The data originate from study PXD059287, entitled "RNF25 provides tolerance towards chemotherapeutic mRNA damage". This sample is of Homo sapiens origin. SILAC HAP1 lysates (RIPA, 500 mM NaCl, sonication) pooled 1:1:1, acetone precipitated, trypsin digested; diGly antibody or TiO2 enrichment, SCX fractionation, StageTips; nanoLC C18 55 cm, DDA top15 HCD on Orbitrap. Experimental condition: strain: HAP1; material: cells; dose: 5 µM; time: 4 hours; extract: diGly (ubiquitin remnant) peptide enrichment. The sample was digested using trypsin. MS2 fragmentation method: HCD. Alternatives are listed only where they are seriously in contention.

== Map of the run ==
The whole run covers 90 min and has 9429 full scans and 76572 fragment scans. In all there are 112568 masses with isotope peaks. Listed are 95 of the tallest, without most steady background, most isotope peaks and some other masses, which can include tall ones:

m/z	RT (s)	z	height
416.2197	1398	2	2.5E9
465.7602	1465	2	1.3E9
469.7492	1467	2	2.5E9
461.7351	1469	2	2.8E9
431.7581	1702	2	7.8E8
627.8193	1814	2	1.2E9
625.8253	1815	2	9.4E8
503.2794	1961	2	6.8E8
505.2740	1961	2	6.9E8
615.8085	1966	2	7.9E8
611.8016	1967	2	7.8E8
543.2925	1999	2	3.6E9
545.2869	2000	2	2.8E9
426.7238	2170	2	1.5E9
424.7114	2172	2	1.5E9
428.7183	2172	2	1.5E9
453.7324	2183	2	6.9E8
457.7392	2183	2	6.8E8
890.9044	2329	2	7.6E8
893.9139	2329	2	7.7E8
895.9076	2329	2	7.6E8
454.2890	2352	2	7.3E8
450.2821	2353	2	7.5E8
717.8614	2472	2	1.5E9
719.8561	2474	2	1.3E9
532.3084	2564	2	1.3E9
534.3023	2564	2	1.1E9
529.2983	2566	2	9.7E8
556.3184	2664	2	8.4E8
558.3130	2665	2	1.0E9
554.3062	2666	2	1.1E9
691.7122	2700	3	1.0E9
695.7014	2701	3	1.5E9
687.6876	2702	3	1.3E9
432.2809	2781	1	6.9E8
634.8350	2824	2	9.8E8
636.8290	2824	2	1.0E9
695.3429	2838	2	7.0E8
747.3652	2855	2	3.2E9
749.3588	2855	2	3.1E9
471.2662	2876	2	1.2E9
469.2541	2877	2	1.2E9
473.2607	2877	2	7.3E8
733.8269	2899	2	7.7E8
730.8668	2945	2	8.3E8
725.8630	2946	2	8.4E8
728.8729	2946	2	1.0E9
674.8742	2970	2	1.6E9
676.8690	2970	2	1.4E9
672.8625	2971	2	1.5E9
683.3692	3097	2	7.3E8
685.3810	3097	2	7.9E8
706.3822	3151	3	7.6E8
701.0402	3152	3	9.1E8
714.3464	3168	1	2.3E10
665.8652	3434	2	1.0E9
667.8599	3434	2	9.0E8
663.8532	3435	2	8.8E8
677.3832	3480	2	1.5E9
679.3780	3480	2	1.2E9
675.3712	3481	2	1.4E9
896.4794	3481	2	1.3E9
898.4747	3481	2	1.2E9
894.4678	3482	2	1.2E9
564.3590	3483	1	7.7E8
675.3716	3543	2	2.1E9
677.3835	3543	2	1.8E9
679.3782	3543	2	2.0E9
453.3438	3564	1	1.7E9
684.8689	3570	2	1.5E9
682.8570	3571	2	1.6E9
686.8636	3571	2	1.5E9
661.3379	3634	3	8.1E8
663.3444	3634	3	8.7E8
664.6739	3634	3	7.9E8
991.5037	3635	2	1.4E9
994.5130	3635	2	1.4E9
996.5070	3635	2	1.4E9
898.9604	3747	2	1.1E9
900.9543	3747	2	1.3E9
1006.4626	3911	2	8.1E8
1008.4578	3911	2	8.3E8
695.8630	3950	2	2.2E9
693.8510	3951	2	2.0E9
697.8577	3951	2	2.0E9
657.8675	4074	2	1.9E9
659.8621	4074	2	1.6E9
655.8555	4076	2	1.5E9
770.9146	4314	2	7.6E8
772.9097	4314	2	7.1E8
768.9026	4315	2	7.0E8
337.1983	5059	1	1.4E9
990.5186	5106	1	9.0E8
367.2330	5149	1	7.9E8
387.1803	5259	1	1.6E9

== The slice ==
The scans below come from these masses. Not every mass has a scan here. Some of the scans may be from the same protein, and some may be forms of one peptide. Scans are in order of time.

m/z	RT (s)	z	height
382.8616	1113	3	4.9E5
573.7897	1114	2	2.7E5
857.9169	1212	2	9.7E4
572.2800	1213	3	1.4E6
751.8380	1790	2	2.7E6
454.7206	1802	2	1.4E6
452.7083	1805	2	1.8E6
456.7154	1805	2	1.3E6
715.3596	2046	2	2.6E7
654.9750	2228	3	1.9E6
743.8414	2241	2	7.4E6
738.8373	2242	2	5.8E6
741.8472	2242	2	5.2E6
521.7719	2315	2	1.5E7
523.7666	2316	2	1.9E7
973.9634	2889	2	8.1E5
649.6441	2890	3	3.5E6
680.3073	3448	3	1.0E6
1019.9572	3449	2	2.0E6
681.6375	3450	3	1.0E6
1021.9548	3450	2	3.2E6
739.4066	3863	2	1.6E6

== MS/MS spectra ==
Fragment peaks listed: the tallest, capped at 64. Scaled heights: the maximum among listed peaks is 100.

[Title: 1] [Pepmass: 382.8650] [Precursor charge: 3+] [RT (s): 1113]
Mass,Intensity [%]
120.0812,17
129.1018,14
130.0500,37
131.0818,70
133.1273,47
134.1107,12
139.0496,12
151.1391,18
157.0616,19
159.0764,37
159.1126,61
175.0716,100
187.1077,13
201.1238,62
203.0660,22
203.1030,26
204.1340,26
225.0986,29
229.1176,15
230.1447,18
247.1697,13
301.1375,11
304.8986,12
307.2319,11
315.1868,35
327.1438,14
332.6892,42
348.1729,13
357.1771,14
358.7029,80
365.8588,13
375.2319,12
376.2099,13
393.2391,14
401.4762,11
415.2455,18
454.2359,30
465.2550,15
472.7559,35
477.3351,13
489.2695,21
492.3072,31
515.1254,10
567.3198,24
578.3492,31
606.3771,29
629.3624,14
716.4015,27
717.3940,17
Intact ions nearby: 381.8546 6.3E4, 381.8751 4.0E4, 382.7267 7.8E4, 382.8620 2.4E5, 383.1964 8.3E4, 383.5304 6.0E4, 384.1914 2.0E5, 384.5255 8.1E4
Best match: DSDLSHVQNK[Label:2H(4)]
Confidence in the match: 0.90
Source protein: Heterogeneous nuclear ribonucleoprotein Q (SYNCRIP, O60506)
Marked peaks: 151.14 y1, 393.24 y3, 492.31 y4, 629.36 y5, 315.19 y5(2+), 716.40 y6, 358.70 y6(2+), 415.25 y7(2+), 472.76 y8(2+), 203.07 b2, 133.13 y1-H2O, 134.11 y1-NH3, 247.17 y2-H2O, 376.21 y3-NH3, 175.07 a2

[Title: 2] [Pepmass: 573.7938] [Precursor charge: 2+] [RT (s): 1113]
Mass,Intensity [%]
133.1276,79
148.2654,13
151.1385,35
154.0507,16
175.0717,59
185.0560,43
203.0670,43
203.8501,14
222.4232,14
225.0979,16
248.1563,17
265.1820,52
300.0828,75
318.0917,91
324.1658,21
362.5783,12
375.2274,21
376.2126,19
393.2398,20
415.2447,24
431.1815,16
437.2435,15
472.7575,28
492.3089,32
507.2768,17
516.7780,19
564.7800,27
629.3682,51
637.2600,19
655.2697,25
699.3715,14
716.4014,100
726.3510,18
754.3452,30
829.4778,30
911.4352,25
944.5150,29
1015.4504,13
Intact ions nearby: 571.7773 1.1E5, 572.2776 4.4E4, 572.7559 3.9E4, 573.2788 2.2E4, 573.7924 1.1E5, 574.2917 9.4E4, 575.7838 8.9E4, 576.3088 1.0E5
Same neutral mass as scan 1, in a different charge state and at about the same time. The peaks in common include that scan's b2, y1, y3, y4, y5, y6, y7(2+) and y8(2+).
Best match: DSDLSHVQNK[Label:2H(4)]
Confidence in the match: 0.90
Source protein: Heterogeneous nuclear ribonucleoprotein Q (SYNCRIP, O60506)
Marked peaks: 151.14 y1, 265.18 y2, 393.24 y3, 492.31 y4, 629.37 y5, 716.40 y6, 829.48 y7, 415.24 y7(2+), 944.52 y8, 472.76 y8(2+), 203.07 b2, 318.09 b3, 431.18 b4, 655.27 b6, 754.35 b7, 133.13 y1-H2O, 248.16 y2-NH3, 375.23 y3-H2O, 376.21 y3-NH3, 699.37 y6-NH3, 507.28 y9-H2O(2+), 185.06 b2-H2O, 300.08 b3-H2O, 637.26 b6-H2O, 175.07 a2, 564.78 parent-H2O(2+), 225.10 int. SH, 324.17 int. SHV

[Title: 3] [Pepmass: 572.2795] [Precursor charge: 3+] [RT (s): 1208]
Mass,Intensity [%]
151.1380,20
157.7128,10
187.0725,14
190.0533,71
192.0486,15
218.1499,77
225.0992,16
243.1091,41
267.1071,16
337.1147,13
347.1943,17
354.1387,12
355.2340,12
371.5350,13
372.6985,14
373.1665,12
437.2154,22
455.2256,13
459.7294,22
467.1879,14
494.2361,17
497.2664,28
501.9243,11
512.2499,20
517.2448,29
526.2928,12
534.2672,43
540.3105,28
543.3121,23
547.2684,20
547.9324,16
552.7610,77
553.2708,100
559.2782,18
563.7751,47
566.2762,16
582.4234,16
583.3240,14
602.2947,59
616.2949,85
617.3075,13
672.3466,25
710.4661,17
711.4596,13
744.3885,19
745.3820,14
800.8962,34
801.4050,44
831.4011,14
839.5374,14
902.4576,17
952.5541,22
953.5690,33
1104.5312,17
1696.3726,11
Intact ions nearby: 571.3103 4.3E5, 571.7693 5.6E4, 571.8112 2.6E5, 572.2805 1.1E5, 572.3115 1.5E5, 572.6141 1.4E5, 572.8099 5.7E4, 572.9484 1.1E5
Best match: [Gln->pyro-Glu]-QGTK[GG]VADSSKGPDEAK
Confidence in the match: 0.99
Source protein: Heterogeneous nuclear ribonucleoprotein Q (SYNCRIP, O60506)
Marked peaks: 218.15 y2, 347.19 y3, 559.28 y5, 616.29 y6, 744.39 y7, 372.70 y7(2+), 459.73 y9(2+), 517.24 y10(2+), 1104.53 y11, 552.76 y11(2+), 602.29 y12(2+), 512.25 b4, 494.24 b4-H2O, 566.28 parent-H2O(3+)

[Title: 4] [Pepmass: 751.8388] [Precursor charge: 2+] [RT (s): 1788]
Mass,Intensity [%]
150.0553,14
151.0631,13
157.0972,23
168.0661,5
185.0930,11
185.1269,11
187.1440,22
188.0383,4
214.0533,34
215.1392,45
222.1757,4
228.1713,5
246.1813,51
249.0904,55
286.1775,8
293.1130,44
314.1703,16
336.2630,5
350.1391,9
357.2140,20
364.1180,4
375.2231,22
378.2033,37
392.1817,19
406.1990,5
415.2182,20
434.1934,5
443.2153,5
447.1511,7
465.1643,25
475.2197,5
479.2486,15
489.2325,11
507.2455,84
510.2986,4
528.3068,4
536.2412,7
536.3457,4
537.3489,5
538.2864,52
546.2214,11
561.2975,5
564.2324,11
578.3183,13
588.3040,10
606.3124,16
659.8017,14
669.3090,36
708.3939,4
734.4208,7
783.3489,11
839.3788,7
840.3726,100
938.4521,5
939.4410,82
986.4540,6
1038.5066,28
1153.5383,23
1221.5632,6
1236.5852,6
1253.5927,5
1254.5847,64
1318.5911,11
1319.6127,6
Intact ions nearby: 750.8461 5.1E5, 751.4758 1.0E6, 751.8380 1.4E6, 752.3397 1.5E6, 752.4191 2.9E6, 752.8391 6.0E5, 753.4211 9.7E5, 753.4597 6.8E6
Best match: TM[Oxidation]TDVVGNPEEER[Label:13C(6)15N(4)]
Confidence in the match: 0.99
Source protein: SWI/SNF-related matrix-associated actin-dependent regulator of chromatin subfamily D member 1 (SMARCD1, Q96GM5)
Marked peaks: 185.13 y1, 314.17 y2, 443.22 y3, 669.31 y5, 783.35 y6, 392.18 y6(2+), 840.37 y7, 939.44 y8, 1038.51 y9, 1153.54 y10, 1254.58 y11, 249.09 b2, 350.14 b3, 465.16 b4, 564.23 b5, 1236.59 y11-H2O, 185.09 b2-CH4SO, 447.15 b4-H2O, 546.22 b5-H2O, 536.24 a5, 157.10 int. VG, 364.12 int. M[Oxidation]TD, 415.22 int. TDVV

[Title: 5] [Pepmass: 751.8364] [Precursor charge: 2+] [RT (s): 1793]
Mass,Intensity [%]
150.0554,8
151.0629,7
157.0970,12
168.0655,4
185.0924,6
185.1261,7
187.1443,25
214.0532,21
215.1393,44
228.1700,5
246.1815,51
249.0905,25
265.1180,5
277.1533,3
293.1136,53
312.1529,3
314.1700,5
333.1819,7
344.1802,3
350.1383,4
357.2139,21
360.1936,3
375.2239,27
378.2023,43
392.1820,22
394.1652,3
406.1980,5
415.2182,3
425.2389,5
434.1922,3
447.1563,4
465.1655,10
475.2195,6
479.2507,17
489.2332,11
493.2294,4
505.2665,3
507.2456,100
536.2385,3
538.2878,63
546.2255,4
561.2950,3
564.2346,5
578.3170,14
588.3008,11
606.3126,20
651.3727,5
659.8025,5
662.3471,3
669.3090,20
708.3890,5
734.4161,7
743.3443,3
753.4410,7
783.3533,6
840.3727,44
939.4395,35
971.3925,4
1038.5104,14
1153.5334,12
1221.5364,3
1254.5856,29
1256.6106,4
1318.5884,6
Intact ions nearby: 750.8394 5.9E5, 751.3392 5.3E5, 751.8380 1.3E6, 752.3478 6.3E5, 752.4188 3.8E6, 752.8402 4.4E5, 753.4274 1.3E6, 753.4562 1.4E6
Same precursor as scan 4 and at about the same time. The peaks in common include that scan's y5, y6, y6(2+), y7, y8, y9, y10 and y11.
Best match: TM[Oxidation]TDVVGNPEEER[Label:13C(6)15N(4)]
Confidence in the match: 0.99
Source protein: SWI/SNF-related matrix-associated actin-dependent regulator of chromatin subfamily D member 1 (SMARCD1, Q96GM5)
Marked peaks: 185.13 y1, 314.17 y2, 669.31 y5, 783.35 y6, 392.18 y6(2+), 840.37 y7, 939.44 y8, 1038.51 y9, 1153.53 y10, 1254.59 y11, 249.09 b2, 350.14 b3, 465.17 b4, 564.23 b5, 185.09 b2-CH4SO, 447.16 b4-H2O, 546.23 b5-H2O, 536.24 a5, 415.22 int. TDVV

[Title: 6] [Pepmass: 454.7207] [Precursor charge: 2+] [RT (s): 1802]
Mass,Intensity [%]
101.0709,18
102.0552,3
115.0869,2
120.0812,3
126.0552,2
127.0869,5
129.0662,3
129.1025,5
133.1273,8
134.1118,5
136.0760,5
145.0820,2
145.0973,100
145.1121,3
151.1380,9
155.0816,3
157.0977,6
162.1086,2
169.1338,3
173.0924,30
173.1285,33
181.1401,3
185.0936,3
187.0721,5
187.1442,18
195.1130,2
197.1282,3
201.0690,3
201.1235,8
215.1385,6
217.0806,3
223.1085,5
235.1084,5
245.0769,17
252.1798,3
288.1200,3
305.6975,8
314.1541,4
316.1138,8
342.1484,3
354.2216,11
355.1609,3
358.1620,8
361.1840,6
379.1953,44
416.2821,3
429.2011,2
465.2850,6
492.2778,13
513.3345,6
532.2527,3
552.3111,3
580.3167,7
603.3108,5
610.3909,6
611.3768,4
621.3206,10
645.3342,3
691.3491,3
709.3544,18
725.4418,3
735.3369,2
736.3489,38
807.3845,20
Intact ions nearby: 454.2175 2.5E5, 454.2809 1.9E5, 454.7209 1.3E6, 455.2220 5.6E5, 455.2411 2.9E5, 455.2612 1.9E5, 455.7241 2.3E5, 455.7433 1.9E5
Best match: TADEIC[+125.0477]K[+4.0251]
Confidence in the match: 0.90
Source protein: Formin-like protein 2 (FMNL2, Q96PY5)
Marked peaks: 151.14 y1, 379.20 y2, 492.28 y3, 621.32 y4, 736.35 y5, 807.38 y6, 173.09 b2, 288.12 b3, 133.13 y1-H2O, 134.11 y1-NH3, 361.18 y2-H2O, 603.31 y4-H2O, 155.08 b2-H2O, 145.10 a2, 187.07 int. AD, 217.08 int. DE-CO, 245.08 int. DE, 314.15 int. IC[+125.0477]-CO, 316.11 int. ADE, 342.15 int. IC[+125.0477], 358.16 int. DEI, 429.20 int. ADEI, 102.06 imm E

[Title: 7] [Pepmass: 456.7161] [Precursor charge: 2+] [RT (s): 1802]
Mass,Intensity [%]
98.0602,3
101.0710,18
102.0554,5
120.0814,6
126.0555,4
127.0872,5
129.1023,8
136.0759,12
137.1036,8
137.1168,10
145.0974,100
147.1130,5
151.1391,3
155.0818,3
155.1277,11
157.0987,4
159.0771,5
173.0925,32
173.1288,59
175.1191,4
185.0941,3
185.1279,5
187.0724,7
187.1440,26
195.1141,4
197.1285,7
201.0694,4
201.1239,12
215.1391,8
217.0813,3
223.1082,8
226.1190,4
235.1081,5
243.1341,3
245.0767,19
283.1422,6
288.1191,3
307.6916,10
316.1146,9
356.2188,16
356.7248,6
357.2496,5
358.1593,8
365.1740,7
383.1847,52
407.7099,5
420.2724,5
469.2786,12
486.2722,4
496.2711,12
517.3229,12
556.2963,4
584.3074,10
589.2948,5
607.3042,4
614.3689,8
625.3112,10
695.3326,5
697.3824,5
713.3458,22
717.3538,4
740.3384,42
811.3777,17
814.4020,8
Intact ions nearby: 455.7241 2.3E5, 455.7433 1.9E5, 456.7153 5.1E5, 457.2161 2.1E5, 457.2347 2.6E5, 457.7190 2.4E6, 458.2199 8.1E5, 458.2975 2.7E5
Compared with scan 6, this peptide measures about 3.99 Da heavier. Shared peaks include that scan's b2 and b3. Shifted by that mass: scan 6's y1 to 155.13, y2 to 383.18, y3 to 496.27, y4 to 625.31, y5 to 740.34.
Best match: TADEIC[+125.0477]K[+8.0142]
Confidence in the match: 0.90
Source protein: Formin-like protein 2 (FMNL2, Q96PY5)
Marked peaks: 155.13 y1, 383.18 y2, 496.27 y3, 625.31 y4, 740.34 y5, 811.38 y6, 173.09 b2, 288.12 b3, 137.12 y1-H2O, 365.17 y2-H2O, 607.30 y4-H2O, 155.08 b2-H2O, 145.10 a2, 316.11 int. ADE, 358.16 int. DEI, 102.06 imm E

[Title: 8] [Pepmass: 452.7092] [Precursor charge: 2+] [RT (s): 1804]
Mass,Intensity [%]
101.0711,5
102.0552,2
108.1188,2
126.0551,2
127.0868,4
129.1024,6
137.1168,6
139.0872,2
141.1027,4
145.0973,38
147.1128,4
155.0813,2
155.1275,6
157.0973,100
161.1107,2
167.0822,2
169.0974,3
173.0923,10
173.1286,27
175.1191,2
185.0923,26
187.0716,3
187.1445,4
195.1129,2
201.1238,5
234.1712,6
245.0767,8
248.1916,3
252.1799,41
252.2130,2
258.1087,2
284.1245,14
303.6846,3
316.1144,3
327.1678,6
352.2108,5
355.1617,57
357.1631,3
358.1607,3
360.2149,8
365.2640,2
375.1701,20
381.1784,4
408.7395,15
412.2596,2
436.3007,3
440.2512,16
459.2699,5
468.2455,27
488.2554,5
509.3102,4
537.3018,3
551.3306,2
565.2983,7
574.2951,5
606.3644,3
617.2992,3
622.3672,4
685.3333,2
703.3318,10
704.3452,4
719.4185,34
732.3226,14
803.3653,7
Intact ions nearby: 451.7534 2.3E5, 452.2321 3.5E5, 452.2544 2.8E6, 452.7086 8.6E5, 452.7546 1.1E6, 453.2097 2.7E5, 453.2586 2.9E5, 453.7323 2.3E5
Against scan 6, the neutral mass is about 4.02 Da lighter. The peaks in common include scan 6's b2. Shifted by that mass: scan 6's y1 to 147.11, y2 to 375.17, y3 to 488.26, y4 to 617.30, y5 to 732.32.
Best match: TADEIC[+125.0477]K
Confidence in the match: 0.90
Source protein: Formin-like protein 2 (FMNL2, Q96PY5)
Marked peaks: 147.11 y1, 375.17 y2, 488.26 y3, 617.30 y4, 732.32 y5, 803.37 y6, 173.09 b2, 129.10 y1-H2O, 155.08 b2-H2O, 145.10 a2, 102.06 imm E

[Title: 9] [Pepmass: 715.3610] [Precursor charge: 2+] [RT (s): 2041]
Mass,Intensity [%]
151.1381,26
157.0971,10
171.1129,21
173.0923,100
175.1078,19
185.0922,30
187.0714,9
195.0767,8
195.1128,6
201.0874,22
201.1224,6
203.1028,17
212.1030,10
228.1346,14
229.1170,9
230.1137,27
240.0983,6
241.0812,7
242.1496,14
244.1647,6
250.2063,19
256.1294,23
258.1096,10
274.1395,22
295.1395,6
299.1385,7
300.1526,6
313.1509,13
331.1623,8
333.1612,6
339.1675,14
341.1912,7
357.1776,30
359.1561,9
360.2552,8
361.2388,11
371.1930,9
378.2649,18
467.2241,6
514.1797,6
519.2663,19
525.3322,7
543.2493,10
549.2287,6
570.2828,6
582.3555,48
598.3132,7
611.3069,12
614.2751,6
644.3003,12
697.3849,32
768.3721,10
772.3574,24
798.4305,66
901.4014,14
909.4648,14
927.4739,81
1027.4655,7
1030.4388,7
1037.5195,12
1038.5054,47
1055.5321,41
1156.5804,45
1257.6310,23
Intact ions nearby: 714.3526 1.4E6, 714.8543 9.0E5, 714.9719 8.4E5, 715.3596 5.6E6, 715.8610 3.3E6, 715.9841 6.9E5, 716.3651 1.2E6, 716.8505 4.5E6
Best match: TATTQETDGFQVK[Label:2H(4)]
Confidence in the match: 0.99
Source protein: SWI/SNF-related matrix-associated actin-dependent regulator of chromatin subfamily D member 1 (SMARCD1, Q96GM5)
Marked peaks: 151.14 y1, 250.21 y2, 378.26 y3, 525.33 y4, 582.36 y5, 697.38 y6, 798.43 y7, 927.47 y8, 1055.53 y9, 1156.58 y10, 1257.63 y11, 173.09 b2, 274.14 b3, 360.26 y3-H2O, 361.24 y3-NH3, 909.46 y8-H2O, 1037.52 y9-H2O, 1038.51 y9-NH3, 519.27 y9-H2O(2+), 570.28 y10-NH3(2+), 256.13 b3-H2O, 357.18 b4-H2O, 614.28 b6-H2O, 175.11 int. TT-CO, 185.09 int. TT-H2O, 203.10 int. TT, 212.10 int. TQ-H2O, 228.13 int. QV, 230.11 int. TQ, 240.10 int. QE-H2O, 258.11 int. QE, 313.15 int. TTQ-H2O, 331.16 int. TTQ, 359.16 int. TQE

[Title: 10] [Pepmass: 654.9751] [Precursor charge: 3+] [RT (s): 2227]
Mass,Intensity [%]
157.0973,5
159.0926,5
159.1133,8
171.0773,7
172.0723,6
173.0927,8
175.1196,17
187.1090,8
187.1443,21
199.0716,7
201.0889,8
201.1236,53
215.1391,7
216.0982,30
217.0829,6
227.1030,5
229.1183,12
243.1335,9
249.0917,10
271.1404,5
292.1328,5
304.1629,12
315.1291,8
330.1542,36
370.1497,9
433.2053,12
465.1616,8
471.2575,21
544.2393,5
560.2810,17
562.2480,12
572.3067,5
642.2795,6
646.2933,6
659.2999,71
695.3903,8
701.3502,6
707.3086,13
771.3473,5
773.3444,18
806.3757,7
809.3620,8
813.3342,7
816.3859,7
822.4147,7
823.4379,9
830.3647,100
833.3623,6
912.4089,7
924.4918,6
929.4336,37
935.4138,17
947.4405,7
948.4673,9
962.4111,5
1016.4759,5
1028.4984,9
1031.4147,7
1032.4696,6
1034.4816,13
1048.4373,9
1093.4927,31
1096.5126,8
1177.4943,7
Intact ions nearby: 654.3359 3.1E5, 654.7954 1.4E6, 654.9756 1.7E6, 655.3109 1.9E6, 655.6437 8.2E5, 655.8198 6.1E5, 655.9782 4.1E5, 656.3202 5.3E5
Best match: DLK[GG]TM[Oxidation]TDVVGNPEEER
Confidence in the match: 0.99
Source protein: SWI/SNF-related matrix-associated actin-dependent regulator of chromatin subfamily D member 1 (SMARCD1, Q96GM5)
Marked peaks: 175.12 y1, 304.16 y2, 433.21 y3, 562.25 y4, 659.30 y5, 330.15 y5(2+), 773.34 y6, 830.36 y7, 929.43 y8, 1028.50 y9, 229.12 b2, 471.26 b3, 572.31 b4, 935.41 b7, 1034.48 b8, 544.24 y4-H2O, 642.28 y5-NH3, 813.33 y7-NH3, 912.41 y8-NH3, 1016.48 b8-H2O, 201.12 a2, 157.10 int. VG, 172.07 int. GN, 199.07 int. TD-H2O, 217.08 int. TD, 227.10 int. PE, 249.09 int. TM[Oxidation], 271.14 int. VGN

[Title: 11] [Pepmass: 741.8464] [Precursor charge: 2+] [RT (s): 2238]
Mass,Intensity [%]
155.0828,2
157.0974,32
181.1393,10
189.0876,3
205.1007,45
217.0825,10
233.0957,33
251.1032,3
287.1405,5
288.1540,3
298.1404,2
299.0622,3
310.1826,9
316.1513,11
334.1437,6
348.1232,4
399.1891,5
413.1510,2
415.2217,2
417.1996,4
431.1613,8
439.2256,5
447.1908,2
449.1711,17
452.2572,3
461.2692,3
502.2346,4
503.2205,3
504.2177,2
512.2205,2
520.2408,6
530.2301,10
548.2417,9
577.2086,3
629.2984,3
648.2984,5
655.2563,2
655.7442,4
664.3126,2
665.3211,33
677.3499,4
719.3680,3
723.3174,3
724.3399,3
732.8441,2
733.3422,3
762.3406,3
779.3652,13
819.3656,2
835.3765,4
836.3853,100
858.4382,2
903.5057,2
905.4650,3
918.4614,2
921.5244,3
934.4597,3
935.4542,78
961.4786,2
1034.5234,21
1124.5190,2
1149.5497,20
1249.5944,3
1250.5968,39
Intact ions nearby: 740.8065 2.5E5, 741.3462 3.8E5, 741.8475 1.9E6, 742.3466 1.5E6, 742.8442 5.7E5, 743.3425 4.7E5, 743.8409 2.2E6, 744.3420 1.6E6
Best match: TMTDVVGNPEEER[Label:13C(6)]
Confidence in the match: 0.99
Source protein: SWI/SNF-related matrix-associated actin-dependent regulator of chromatin subfamily D member 1 (SMARCD1, Q96GM5)
Marked peaks: 181.14 y1, 310.18 y2, 439.23 y3, 665.32 y5, 779.37 y6, 836.39 y7, 935.45 y8, 1034.52 y9, 1149.55 y10, 1250.60 y11, 233.10 b2, 334.14 b3, 449.17 b4, 548.24 b5, 648.30 y5-NH3, 762.34 y6-NH3, 819.37 y7-NH3, 431.16 b4-H2O, 530.23 b5-H2O, 629.30 b6-H2O, 205.10 a2, 520.24 a5, 732.84 parent-H2O(2+), 157.10 int. VG, 189.09 int. TD-CO, 217.08 int. TD, 298.14 int. TDV-H2O, 316.15 int. TDV, 348.12 int. MTD, 415.22 int. TDVV, 447.19 int. MTDV, 733.34 parent-H2O(2+)+i

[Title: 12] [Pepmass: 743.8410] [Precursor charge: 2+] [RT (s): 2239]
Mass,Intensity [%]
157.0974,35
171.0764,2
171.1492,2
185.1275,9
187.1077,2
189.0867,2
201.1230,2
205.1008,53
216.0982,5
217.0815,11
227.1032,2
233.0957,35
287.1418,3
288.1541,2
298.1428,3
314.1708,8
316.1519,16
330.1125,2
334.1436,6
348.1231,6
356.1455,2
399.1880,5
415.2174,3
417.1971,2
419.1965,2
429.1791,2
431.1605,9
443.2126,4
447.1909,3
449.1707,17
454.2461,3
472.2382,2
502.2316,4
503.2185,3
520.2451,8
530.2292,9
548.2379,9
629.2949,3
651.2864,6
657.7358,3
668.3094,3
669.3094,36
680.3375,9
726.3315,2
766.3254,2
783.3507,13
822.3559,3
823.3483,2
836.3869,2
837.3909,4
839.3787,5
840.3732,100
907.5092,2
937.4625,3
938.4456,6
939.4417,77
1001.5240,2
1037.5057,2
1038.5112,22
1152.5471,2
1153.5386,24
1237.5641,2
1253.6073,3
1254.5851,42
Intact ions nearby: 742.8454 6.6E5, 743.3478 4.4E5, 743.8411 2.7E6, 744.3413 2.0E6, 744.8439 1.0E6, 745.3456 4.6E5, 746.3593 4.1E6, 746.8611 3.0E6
Relative to scan 5, this peptide measures about 15.99 Da lighter. Recurring here: that scan's y2, y5, y6, y7, y8, y9, y10 and y11. Moved by the same mass: scan 5's b2 to 233.10, b3 to 334.14, b4 to 449.17, b5 to 548.24.
Best match: TMTDVVGNPEEER[Label:13C(6)15N(4)]
Confidence in the match: 0.99
Source protein: SWI/SNF-related matrix-associated actin-dependent regulator of chromatin subfamily D member 1 (SMARCD1, Q96GM5)
Marked peaks: 185.13 y1, 314.17 y2, 443.21 y3, 669.31 y5, 783.35 y6, 840.37 y7, 939.44 y8, 1038.51 y9, 1153.54 y10, 1254.59 y11, 233.10 b2, 334.14 b3, 449.17 b4, 548.24 b5, 766.33 y6-NH3, 822.36 y7-H2O, 823.35 y7-NH3, 1237.56 y11-NH3, 431.16 b4-H2O, 530.23 b5-H2O, 629.29 b6-H2O, 205.10 a2, 520.25 a5, 157.10 int. VG, 189.09 int. TD-CO, 217.08 int. TD, 227.10 int. PE, 298.14 int. TDV-H2O, 316.15 int. TDV, 330.11 int. MTD-H2O, 348.12 int. MTD, 356.15 int. PEE, 415.22 int. TDVV, 447.19 int. MTDV

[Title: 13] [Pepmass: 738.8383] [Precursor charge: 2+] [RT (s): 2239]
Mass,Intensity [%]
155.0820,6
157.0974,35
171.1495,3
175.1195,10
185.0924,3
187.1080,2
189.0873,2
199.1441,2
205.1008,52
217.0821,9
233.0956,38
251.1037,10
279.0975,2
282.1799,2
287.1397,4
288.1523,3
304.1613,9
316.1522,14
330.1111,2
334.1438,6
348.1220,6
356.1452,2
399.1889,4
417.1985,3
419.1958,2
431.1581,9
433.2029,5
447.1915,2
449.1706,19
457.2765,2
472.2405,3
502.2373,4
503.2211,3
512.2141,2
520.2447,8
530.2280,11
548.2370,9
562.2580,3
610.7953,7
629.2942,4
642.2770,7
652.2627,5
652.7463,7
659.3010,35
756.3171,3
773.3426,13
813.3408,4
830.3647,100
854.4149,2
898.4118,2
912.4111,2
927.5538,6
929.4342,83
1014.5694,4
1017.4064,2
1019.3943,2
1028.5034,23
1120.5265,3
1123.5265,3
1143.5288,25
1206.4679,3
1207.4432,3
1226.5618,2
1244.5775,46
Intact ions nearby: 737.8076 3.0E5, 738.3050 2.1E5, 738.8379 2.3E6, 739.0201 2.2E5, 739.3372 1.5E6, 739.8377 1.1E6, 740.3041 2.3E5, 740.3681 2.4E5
Against scan 11, this peptide measures about 6.02 Da lighter. Recurring here: scan 11's b2, b3, b4 and b5. Shifted by that mass: that scan's y1 to 175.12, y2 to 304.16, y3 to 433.20, y5 to 659.30, y6 to 773.34.
Best match: TMTDVVGNPEEER
Confidence in the match: 0.99
Source protein: SWI/SNF-related matrix-associated actin-dependent regulator of chromatin subfamily D member 1 (SMARCD1, Q96GM5)
Marked peaks: 175.12 y1, 304.16 y2, 433.20 y3, 659.30 y5, 773.34 y6, 830.36 y7, 929.43 y8, 1028.50 y9, 1143.53 y10, 1244.58 y11, 233.10 b2, 334.14 b3, 449.17 b4, 548.24 b5, 642.28 y5-NH3, 756.32 y6-NH3, 813.34 y7-NH3, 912.41 y8-NH3, 1226.56 y11-H2O, 431.16 b4-H2O, 530.23 b5-H2O, 629.29 b6-H2O, 205.10 a2, 520.24 a5, 157.10 int. VG, 171.15 int. VV-CO, 189.09 int. TD-CO, 199.14 int. VV, 217.08 int. TD, 316.15 int. TDV, 330.11 int. MTD-H2O, 348.12 int. MTD, 356.15 int. PEE, 447.19 int. MTDV

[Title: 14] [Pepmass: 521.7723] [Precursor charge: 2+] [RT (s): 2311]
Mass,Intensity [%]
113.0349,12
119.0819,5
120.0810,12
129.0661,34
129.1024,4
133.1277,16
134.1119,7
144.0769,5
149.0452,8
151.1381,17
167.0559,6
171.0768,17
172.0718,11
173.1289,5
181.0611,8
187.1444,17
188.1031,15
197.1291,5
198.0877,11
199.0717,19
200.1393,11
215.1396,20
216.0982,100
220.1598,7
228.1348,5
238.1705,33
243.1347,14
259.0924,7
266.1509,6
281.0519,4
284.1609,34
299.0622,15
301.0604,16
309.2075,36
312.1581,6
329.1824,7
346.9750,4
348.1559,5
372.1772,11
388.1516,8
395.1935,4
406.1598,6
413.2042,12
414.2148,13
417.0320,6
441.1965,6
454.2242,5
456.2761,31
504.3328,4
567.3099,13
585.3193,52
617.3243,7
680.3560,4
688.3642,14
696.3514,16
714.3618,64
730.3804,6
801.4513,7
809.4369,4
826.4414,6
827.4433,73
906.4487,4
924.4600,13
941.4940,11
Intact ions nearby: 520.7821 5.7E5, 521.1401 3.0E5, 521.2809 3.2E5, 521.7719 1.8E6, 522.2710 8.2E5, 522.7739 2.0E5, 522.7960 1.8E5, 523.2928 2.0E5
Best match: TNLEEFASK[Label:2H(4)]
Confidence in the match: 0.99
Source protein: Vacuolar-sorting protein SNF8 (SNF8, Q96H20)
Marked peaks: 151.14 y1, 238.17 y2, 309.21 y3, 456.28 y4, 585.32 y5, 714.36 y6, 827.44 y7, 941.49 y8, 216.10 b2, 329.18 b3, 133.13 y1-H2O, 134.11 y1-NH3, 220.16 y2-H2O, 567.31 y5-H2O, 284.16 y5-H2O(2+), 696.35 y6-H2O, 809.44 y7-H2O, 924.46 y8-NH3, 198.09 b2-H2O, 199.07 b2-NH3, 312.16 b3-NH3, 441.20 b4-NH3, 188.10 a2, 200.14 int. NL-CO, 215.14 int. LE-CO, 228.13 int. NL, 243.13 int. LE, 259.09 int. EE, 348.16 int. EFA, 372.18 int. LEE, 388.15 int. EEF-H2O, 406.16 int. EEF, 120.08 imm F

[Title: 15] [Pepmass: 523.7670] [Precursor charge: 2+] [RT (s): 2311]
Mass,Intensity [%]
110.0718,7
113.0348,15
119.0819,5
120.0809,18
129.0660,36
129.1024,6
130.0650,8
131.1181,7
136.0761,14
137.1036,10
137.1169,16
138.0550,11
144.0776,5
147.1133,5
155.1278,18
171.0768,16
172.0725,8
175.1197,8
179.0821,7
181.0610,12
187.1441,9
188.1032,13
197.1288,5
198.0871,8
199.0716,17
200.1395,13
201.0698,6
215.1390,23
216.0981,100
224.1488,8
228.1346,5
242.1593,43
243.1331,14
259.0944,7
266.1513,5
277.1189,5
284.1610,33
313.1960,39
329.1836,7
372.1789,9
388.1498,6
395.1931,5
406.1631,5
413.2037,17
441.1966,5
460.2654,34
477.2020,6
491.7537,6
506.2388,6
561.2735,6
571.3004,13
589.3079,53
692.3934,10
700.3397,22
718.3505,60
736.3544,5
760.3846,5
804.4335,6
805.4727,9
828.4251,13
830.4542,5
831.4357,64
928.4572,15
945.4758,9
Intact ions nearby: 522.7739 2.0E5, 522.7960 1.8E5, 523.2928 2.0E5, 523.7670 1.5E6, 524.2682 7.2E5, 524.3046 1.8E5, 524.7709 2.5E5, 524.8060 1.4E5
Against scan 14, the neutral mass is about 3.99 Da heavier. Recurring here: scan 14's b2 and b3. Shifted by that mass: scan 14's y1 to 155.13, y2 to 242.16, y3 to 313.20, y4 to 460.27, y5 to 589.31.
Best match: TNLEEFASK[Label:13C(6)15N(2)]
Confidence in the match: 0.99
Source protein: Vacuolar-sorting protein SNF8 (SNF8, Q96H20)
Marked peaks: 155.13 y1, 242.16 y2, 313.20 y3, 460.27 y4, 589.31 y5, 718.35 y6, 831.44 y7, 945.48 y8, 216.10 b2, 329.18 b3, 137.12 y1-H2O, 224.15 y2-H2O, 571.30 y5-H2O, 700.34 y6-H2O, 928.46 y8-NH3, 198.09 b2-H2O, 199.07 b2-NH3, 441.20 b4-NH3, 188.10 a2, 200.14 int. NL-CO, 215.14 int. LE-CO, 228.13 int. NL, 243.13 int. LE, 259.09 int. EE, 277.12 int. EF, 372.18 int. LEE, 388.15 int. EEF-H2O, 406.16 int. EEF, 477.20 int. EEFA, 120.08 imm F

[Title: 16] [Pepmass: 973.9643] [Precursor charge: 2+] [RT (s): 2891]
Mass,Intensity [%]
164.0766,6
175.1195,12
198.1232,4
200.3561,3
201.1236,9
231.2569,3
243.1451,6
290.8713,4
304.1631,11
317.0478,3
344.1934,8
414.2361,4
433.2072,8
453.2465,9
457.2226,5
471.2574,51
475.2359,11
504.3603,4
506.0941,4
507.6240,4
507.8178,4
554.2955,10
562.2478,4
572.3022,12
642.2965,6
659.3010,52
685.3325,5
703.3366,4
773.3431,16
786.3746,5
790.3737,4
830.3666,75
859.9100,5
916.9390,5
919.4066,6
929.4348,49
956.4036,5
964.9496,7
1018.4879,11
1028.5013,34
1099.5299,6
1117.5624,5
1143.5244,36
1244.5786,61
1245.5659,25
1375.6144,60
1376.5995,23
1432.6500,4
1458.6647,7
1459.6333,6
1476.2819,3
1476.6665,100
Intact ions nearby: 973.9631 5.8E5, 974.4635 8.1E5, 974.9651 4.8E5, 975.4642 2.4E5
Relative to scan 10, the neutral mass is about 15.99 Da lighter. The peaks in common include that scan's y2, y3, y4, y5, y6, y7, y8 and y9. Moved by the same mass: that scan's b8 to 1018.49.
Best match: DLK[GG]TMTDVVGNPEEER
Confidence in the match: 0.99
Source protein: SWI/SNF-related matrix-associated actin-dependent regulator of chromatin subfamily D member 1 (SMARCD1, Q96GM5)
Marked peaks: 175.12 y1, 304.16 y2, 433.21 y3, 562.25 y4, 659.30 y5, 773.34 y6, 830.37 y7, 929.43 y8, 1028.50 y9, 1143.52 y10, 1244.58 y11, 1375.61 y12, 1476.67 y13, 859.91 y14(2+), 471.26 b3, 572.30 b4, 1018.49 b8, 1117.56 b9, 1458.66 y13-H2O, 1459.63 y13-NH3, 453.25 b3-H2O, 554.30 b4-H2O, 685.33 b5-H2O, 786.37 b6-H2O, 201.12 a2, 964.95 parent-H2O(2+), 344.19 int. K[GG]T, 457.22 int. K[GG]TM-H2O, 475.24 int. K[GG]TM

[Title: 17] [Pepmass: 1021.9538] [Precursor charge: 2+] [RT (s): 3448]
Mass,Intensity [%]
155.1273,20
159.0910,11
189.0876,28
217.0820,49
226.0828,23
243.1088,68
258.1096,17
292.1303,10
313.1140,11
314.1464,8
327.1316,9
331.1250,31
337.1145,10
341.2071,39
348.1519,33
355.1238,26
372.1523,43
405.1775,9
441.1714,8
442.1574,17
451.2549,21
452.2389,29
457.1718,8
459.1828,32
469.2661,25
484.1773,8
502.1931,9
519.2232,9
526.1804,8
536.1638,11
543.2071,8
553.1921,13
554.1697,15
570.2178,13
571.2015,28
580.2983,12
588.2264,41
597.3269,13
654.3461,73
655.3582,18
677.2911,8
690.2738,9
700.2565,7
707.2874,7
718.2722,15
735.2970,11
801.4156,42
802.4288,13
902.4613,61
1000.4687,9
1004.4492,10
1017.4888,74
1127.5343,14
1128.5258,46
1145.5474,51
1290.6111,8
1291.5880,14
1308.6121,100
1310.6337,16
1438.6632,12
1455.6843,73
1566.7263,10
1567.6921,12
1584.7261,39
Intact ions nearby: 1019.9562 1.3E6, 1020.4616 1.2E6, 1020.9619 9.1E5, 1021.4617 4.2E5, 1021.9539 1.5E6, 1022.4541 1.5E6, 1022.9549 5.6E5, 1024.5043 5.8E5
Best match: SENQEFYQDTFGQQWK[Label:13C(6)15N(2)]
Confidence in the match: 0.99
Source protein: Heterogeneous nuclear ribonucleoprotein Q (SYNCRIP, O60506)
Marked peaks: 155.13 y1, 341.21 y2, 469.27 y3, 597.33 y4, 654.35 y5, 801.42 y6, 902.46 y7, 1017.49 y8, 1145.55 y9, 1308.61 y10, 1455.68 y11, 1584.73 y12, 217.08 b2, 331.13 b3, 459.18 b4, 588.23 b5, 735.30 b6, 451.25 y3-H2O, 452.24 y3-NH3, 580.30 y4-NH3, 1000.47 y8-NH3, 1127.53 y9-H2O, 1128.53 y9-NH3, 1290.61 y10-H2O, 1291.59 y10-NH3, 1438.66 y11-NH3, 1566.73 y12-H2O, 1567.69 y12-NH3, 313.11 b3-H2O, 441.17 b4-H2O, 442.16 b4-NH3, 570.22 b5-H2O, 571.20 b5-NH3, 718.27 b6-NH3, 189.09 a2, 243.11 int. NQ, 258.11 int. QE, 292.13 int. YQ, 314.15 int. GQQ, 372.15 int. ENQ, 405.18 int. QEF, 519.22 int. NQEF, 159.09 imm W

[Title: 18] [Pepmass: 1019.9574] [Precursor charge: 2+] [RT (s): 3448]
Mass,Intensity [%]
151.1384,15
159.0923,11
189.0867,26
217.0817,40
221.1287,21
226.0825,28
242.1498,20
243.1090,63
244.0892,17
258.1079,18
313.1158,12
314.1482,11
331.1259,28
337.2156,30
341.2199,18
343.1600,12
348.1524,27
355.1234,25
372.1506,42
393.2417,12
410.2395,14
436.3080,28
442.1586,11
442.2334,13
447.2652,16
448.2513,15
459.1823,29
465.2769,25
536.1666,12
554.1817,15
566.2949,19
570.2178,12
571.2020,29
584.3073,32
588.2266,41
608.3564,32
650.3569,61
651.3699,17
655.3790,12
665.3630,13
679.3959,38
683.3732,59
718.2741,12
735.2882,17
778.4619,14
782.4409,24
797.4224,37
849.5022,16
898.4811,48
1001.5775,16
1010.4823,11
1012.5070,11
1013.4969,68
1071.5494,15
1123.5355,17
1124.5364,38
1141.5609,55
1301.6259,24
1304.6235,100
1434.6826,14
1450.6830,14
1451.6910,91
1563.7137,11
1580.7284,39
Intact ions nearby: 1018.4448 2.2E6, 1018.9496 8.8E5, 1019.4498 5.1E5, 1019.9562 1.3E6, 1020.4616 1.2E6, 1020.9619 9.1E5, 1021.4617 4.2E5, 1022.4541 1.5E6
Relative to scan 17, the neutral mass is about 3.99 Da lighter. Shared peaks include that scan's b2, b3, b4, b5 and b6. Moved by the same mass: that scan's y1 to 151.14, y2 to 337.22, y3 to 465.28, y5 to 650.36, y6 to 797.42.
Best match: SENQEFYQDTFGQQWK[Label:2H(4)]
Confidence in the match: 0.99
Source protein: Heterogeneous nuclear ribonucleoprotein Q (SYNCRIP, O60506)
Marked peaks: 151.14 y1, 337.22 y2, 465.28 y3, 650.36 y5, 797.42 y6, 898.48 y7, 1013.50 y8, 1141.56 y9, 1304.62 y10, 1451.69 y11, 1580.73 y12, 217.08 b2, 331.13 b3, 459.18 b4, 588.23 b5, 735.29 b6, 447.27 y3-H2O, 448.25 y3-NH3, 1123.54 y9-H2O, 1124.54 y9-NH3, 1434.68 y11-NH3, 1563.71 y12-NH3, 313.12 b3-H2O, 442.16 b4-NH3, 570.22 b5-H2O, 571.20 b5-NH3, 718.27 b6-NH3, 189.09 a2, 243.11 int. NQ, 258.11 int. QE, 314.15 int. GQQ, 372.15 int. ENQ, 159.09 imm W

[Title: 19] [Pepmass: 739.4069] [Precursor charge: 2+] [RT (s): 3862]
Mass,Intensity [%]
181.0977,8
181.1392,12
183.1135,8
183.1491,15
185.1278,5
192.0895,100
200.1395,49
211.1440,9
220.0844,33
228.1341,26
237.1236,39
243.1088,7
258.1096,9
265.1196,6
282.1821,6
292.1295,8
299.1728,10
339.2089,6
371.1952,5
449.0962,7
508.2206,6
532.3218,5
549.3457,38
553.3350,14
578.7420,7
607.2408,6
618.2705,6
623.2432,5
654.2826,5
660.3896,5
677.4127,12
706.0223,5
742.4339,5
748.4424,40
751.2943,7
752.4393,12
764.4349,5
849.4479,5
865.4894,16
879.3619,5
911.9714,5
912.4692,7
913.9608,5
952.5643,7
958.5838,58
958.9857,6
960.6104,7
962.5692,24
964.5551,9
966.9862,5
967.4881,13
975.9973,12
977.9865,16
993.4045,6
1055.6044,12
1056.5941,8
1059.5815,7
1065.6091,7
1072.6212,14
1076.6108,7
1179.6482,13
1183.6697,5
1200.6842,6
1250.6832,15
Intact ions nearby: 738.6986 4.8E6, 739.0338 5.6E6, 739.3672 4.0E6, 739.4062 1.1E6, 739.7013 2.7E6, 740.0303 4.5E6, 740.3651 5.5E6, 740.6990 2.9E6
Best match: NLANTVTEEILEK[Label:2H(4)]
Confidence in the match: 0.85
Competing matches: none of these (0.15)
Source protein: Heterogeneous nuclear ribonucleoprotein Q (SYNCRIP, O60506)
Marked peaks: 764.43 y6, 865.49 y7, 964.56 y8, 1065.61 y9, 1179.65 y10, 1250.68 y11, 228.13 b2, 299.17 b3, 200.14 a2

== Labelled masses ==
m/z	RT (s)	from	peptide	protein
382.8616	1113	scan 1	DSDLSHVQNK[Label:2H(4)]	SYNCRIP
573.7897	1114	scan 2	DSDLSHVQNK[Label:2H(4)]	SYNCRIP
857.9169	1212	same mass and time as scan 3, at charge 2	[Gln->pyro-Glu]-QGTK[GG]VADSSKGPDEAK	SYNCRIP
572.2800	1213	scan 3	[Gln->pyro-Glu]-QGTK[GG]VADSSKGPDEAK	SYNCRIP
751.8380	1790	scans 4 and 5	TM[Oxidation]TDVVGNPEEER[Label:13C(6)15N(4)]	SMARCD1
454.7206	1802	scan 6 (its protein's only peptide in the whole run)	TADEIC[+125.0477]K[+4.0251]	FMNL2 (rests on one peptide)
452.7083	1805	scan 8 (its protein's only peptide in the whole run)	TADEIC[+125.0477]K	FMNL2 (rests on one peptide)
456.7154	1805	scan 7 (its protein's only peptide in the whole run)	TADEIC[+125.0477]K[+8.0142]	FMNL2 (rests on one peptide)
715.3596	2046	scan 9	TATTQETDGFQVK[Label:2H(4)]	SMARCD1
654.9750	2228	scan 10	DLK[GG]TM[Oxidation]TDVVGNPEEER	SMARCD1
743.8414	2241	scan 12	TMTDVVGNPEEER[Label:13C(6)15N(4)]	SMARCD1
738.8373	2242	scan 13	TMTDVVGNPEEER	SMARCD1
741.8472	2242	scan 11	TMTDVVGNPEEER[Label:13C(6)]	SMARCD1
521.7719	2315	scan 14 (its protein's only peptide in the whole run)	TNLEEFASK[Label:2H(4)]	SNF8 (rests on one peptide)
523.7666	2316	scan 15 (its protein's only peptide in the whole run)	TNLEEFASK[Label:13C(6)15N(2)]	SNF8 (rests on one peptide)
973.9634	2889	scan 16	DLK[GG]TMTDVVGNPEEER	SMARCD1
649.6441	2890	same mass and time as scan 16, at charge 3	DLK[GG]TMTDVVGNPEEER	SMARCD1
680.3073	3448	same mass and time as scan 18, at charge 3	SENQEFYQDTFGQQWK[Label:2H(4)]	SYNCRIP
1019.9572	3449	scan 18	SENQEFYQDTFGQQWK[Label:2H(4)]	SYNCRIP
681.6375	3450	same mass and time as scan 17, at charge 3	SENQEFYQDTFGQQWK[Label:13C(6)15N(2)]	SYNCRIP
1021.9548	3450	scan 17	SENQEFYQDTFGQQWK[Label:13C(6)15N(2)]	SYNCRIP
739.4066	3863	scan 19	NLANTVTEEILEK[Label:2H(4)]	SYNCRIP

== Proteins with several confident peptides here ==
- Scans 1, 2, 3, 17, 18 and 19: 4 peptides of Heterogeneous nuclear ribonucleoprotein Q (SYNCRIP, O60506). These scans cover residues 82-91, 108-123, 344-356 and 608-623 of its 623 residues.
- Scans 4, 5, 9, 10, 11, 12, 13 and 16: 3 peptides of SWI/SNF-related matrix-associated actin-dependent regulator of chromatin subfamily D member 1 (SMARCD1, Q96GM5). These scans cover residues 261-273 and 462-477 of its 515 residues.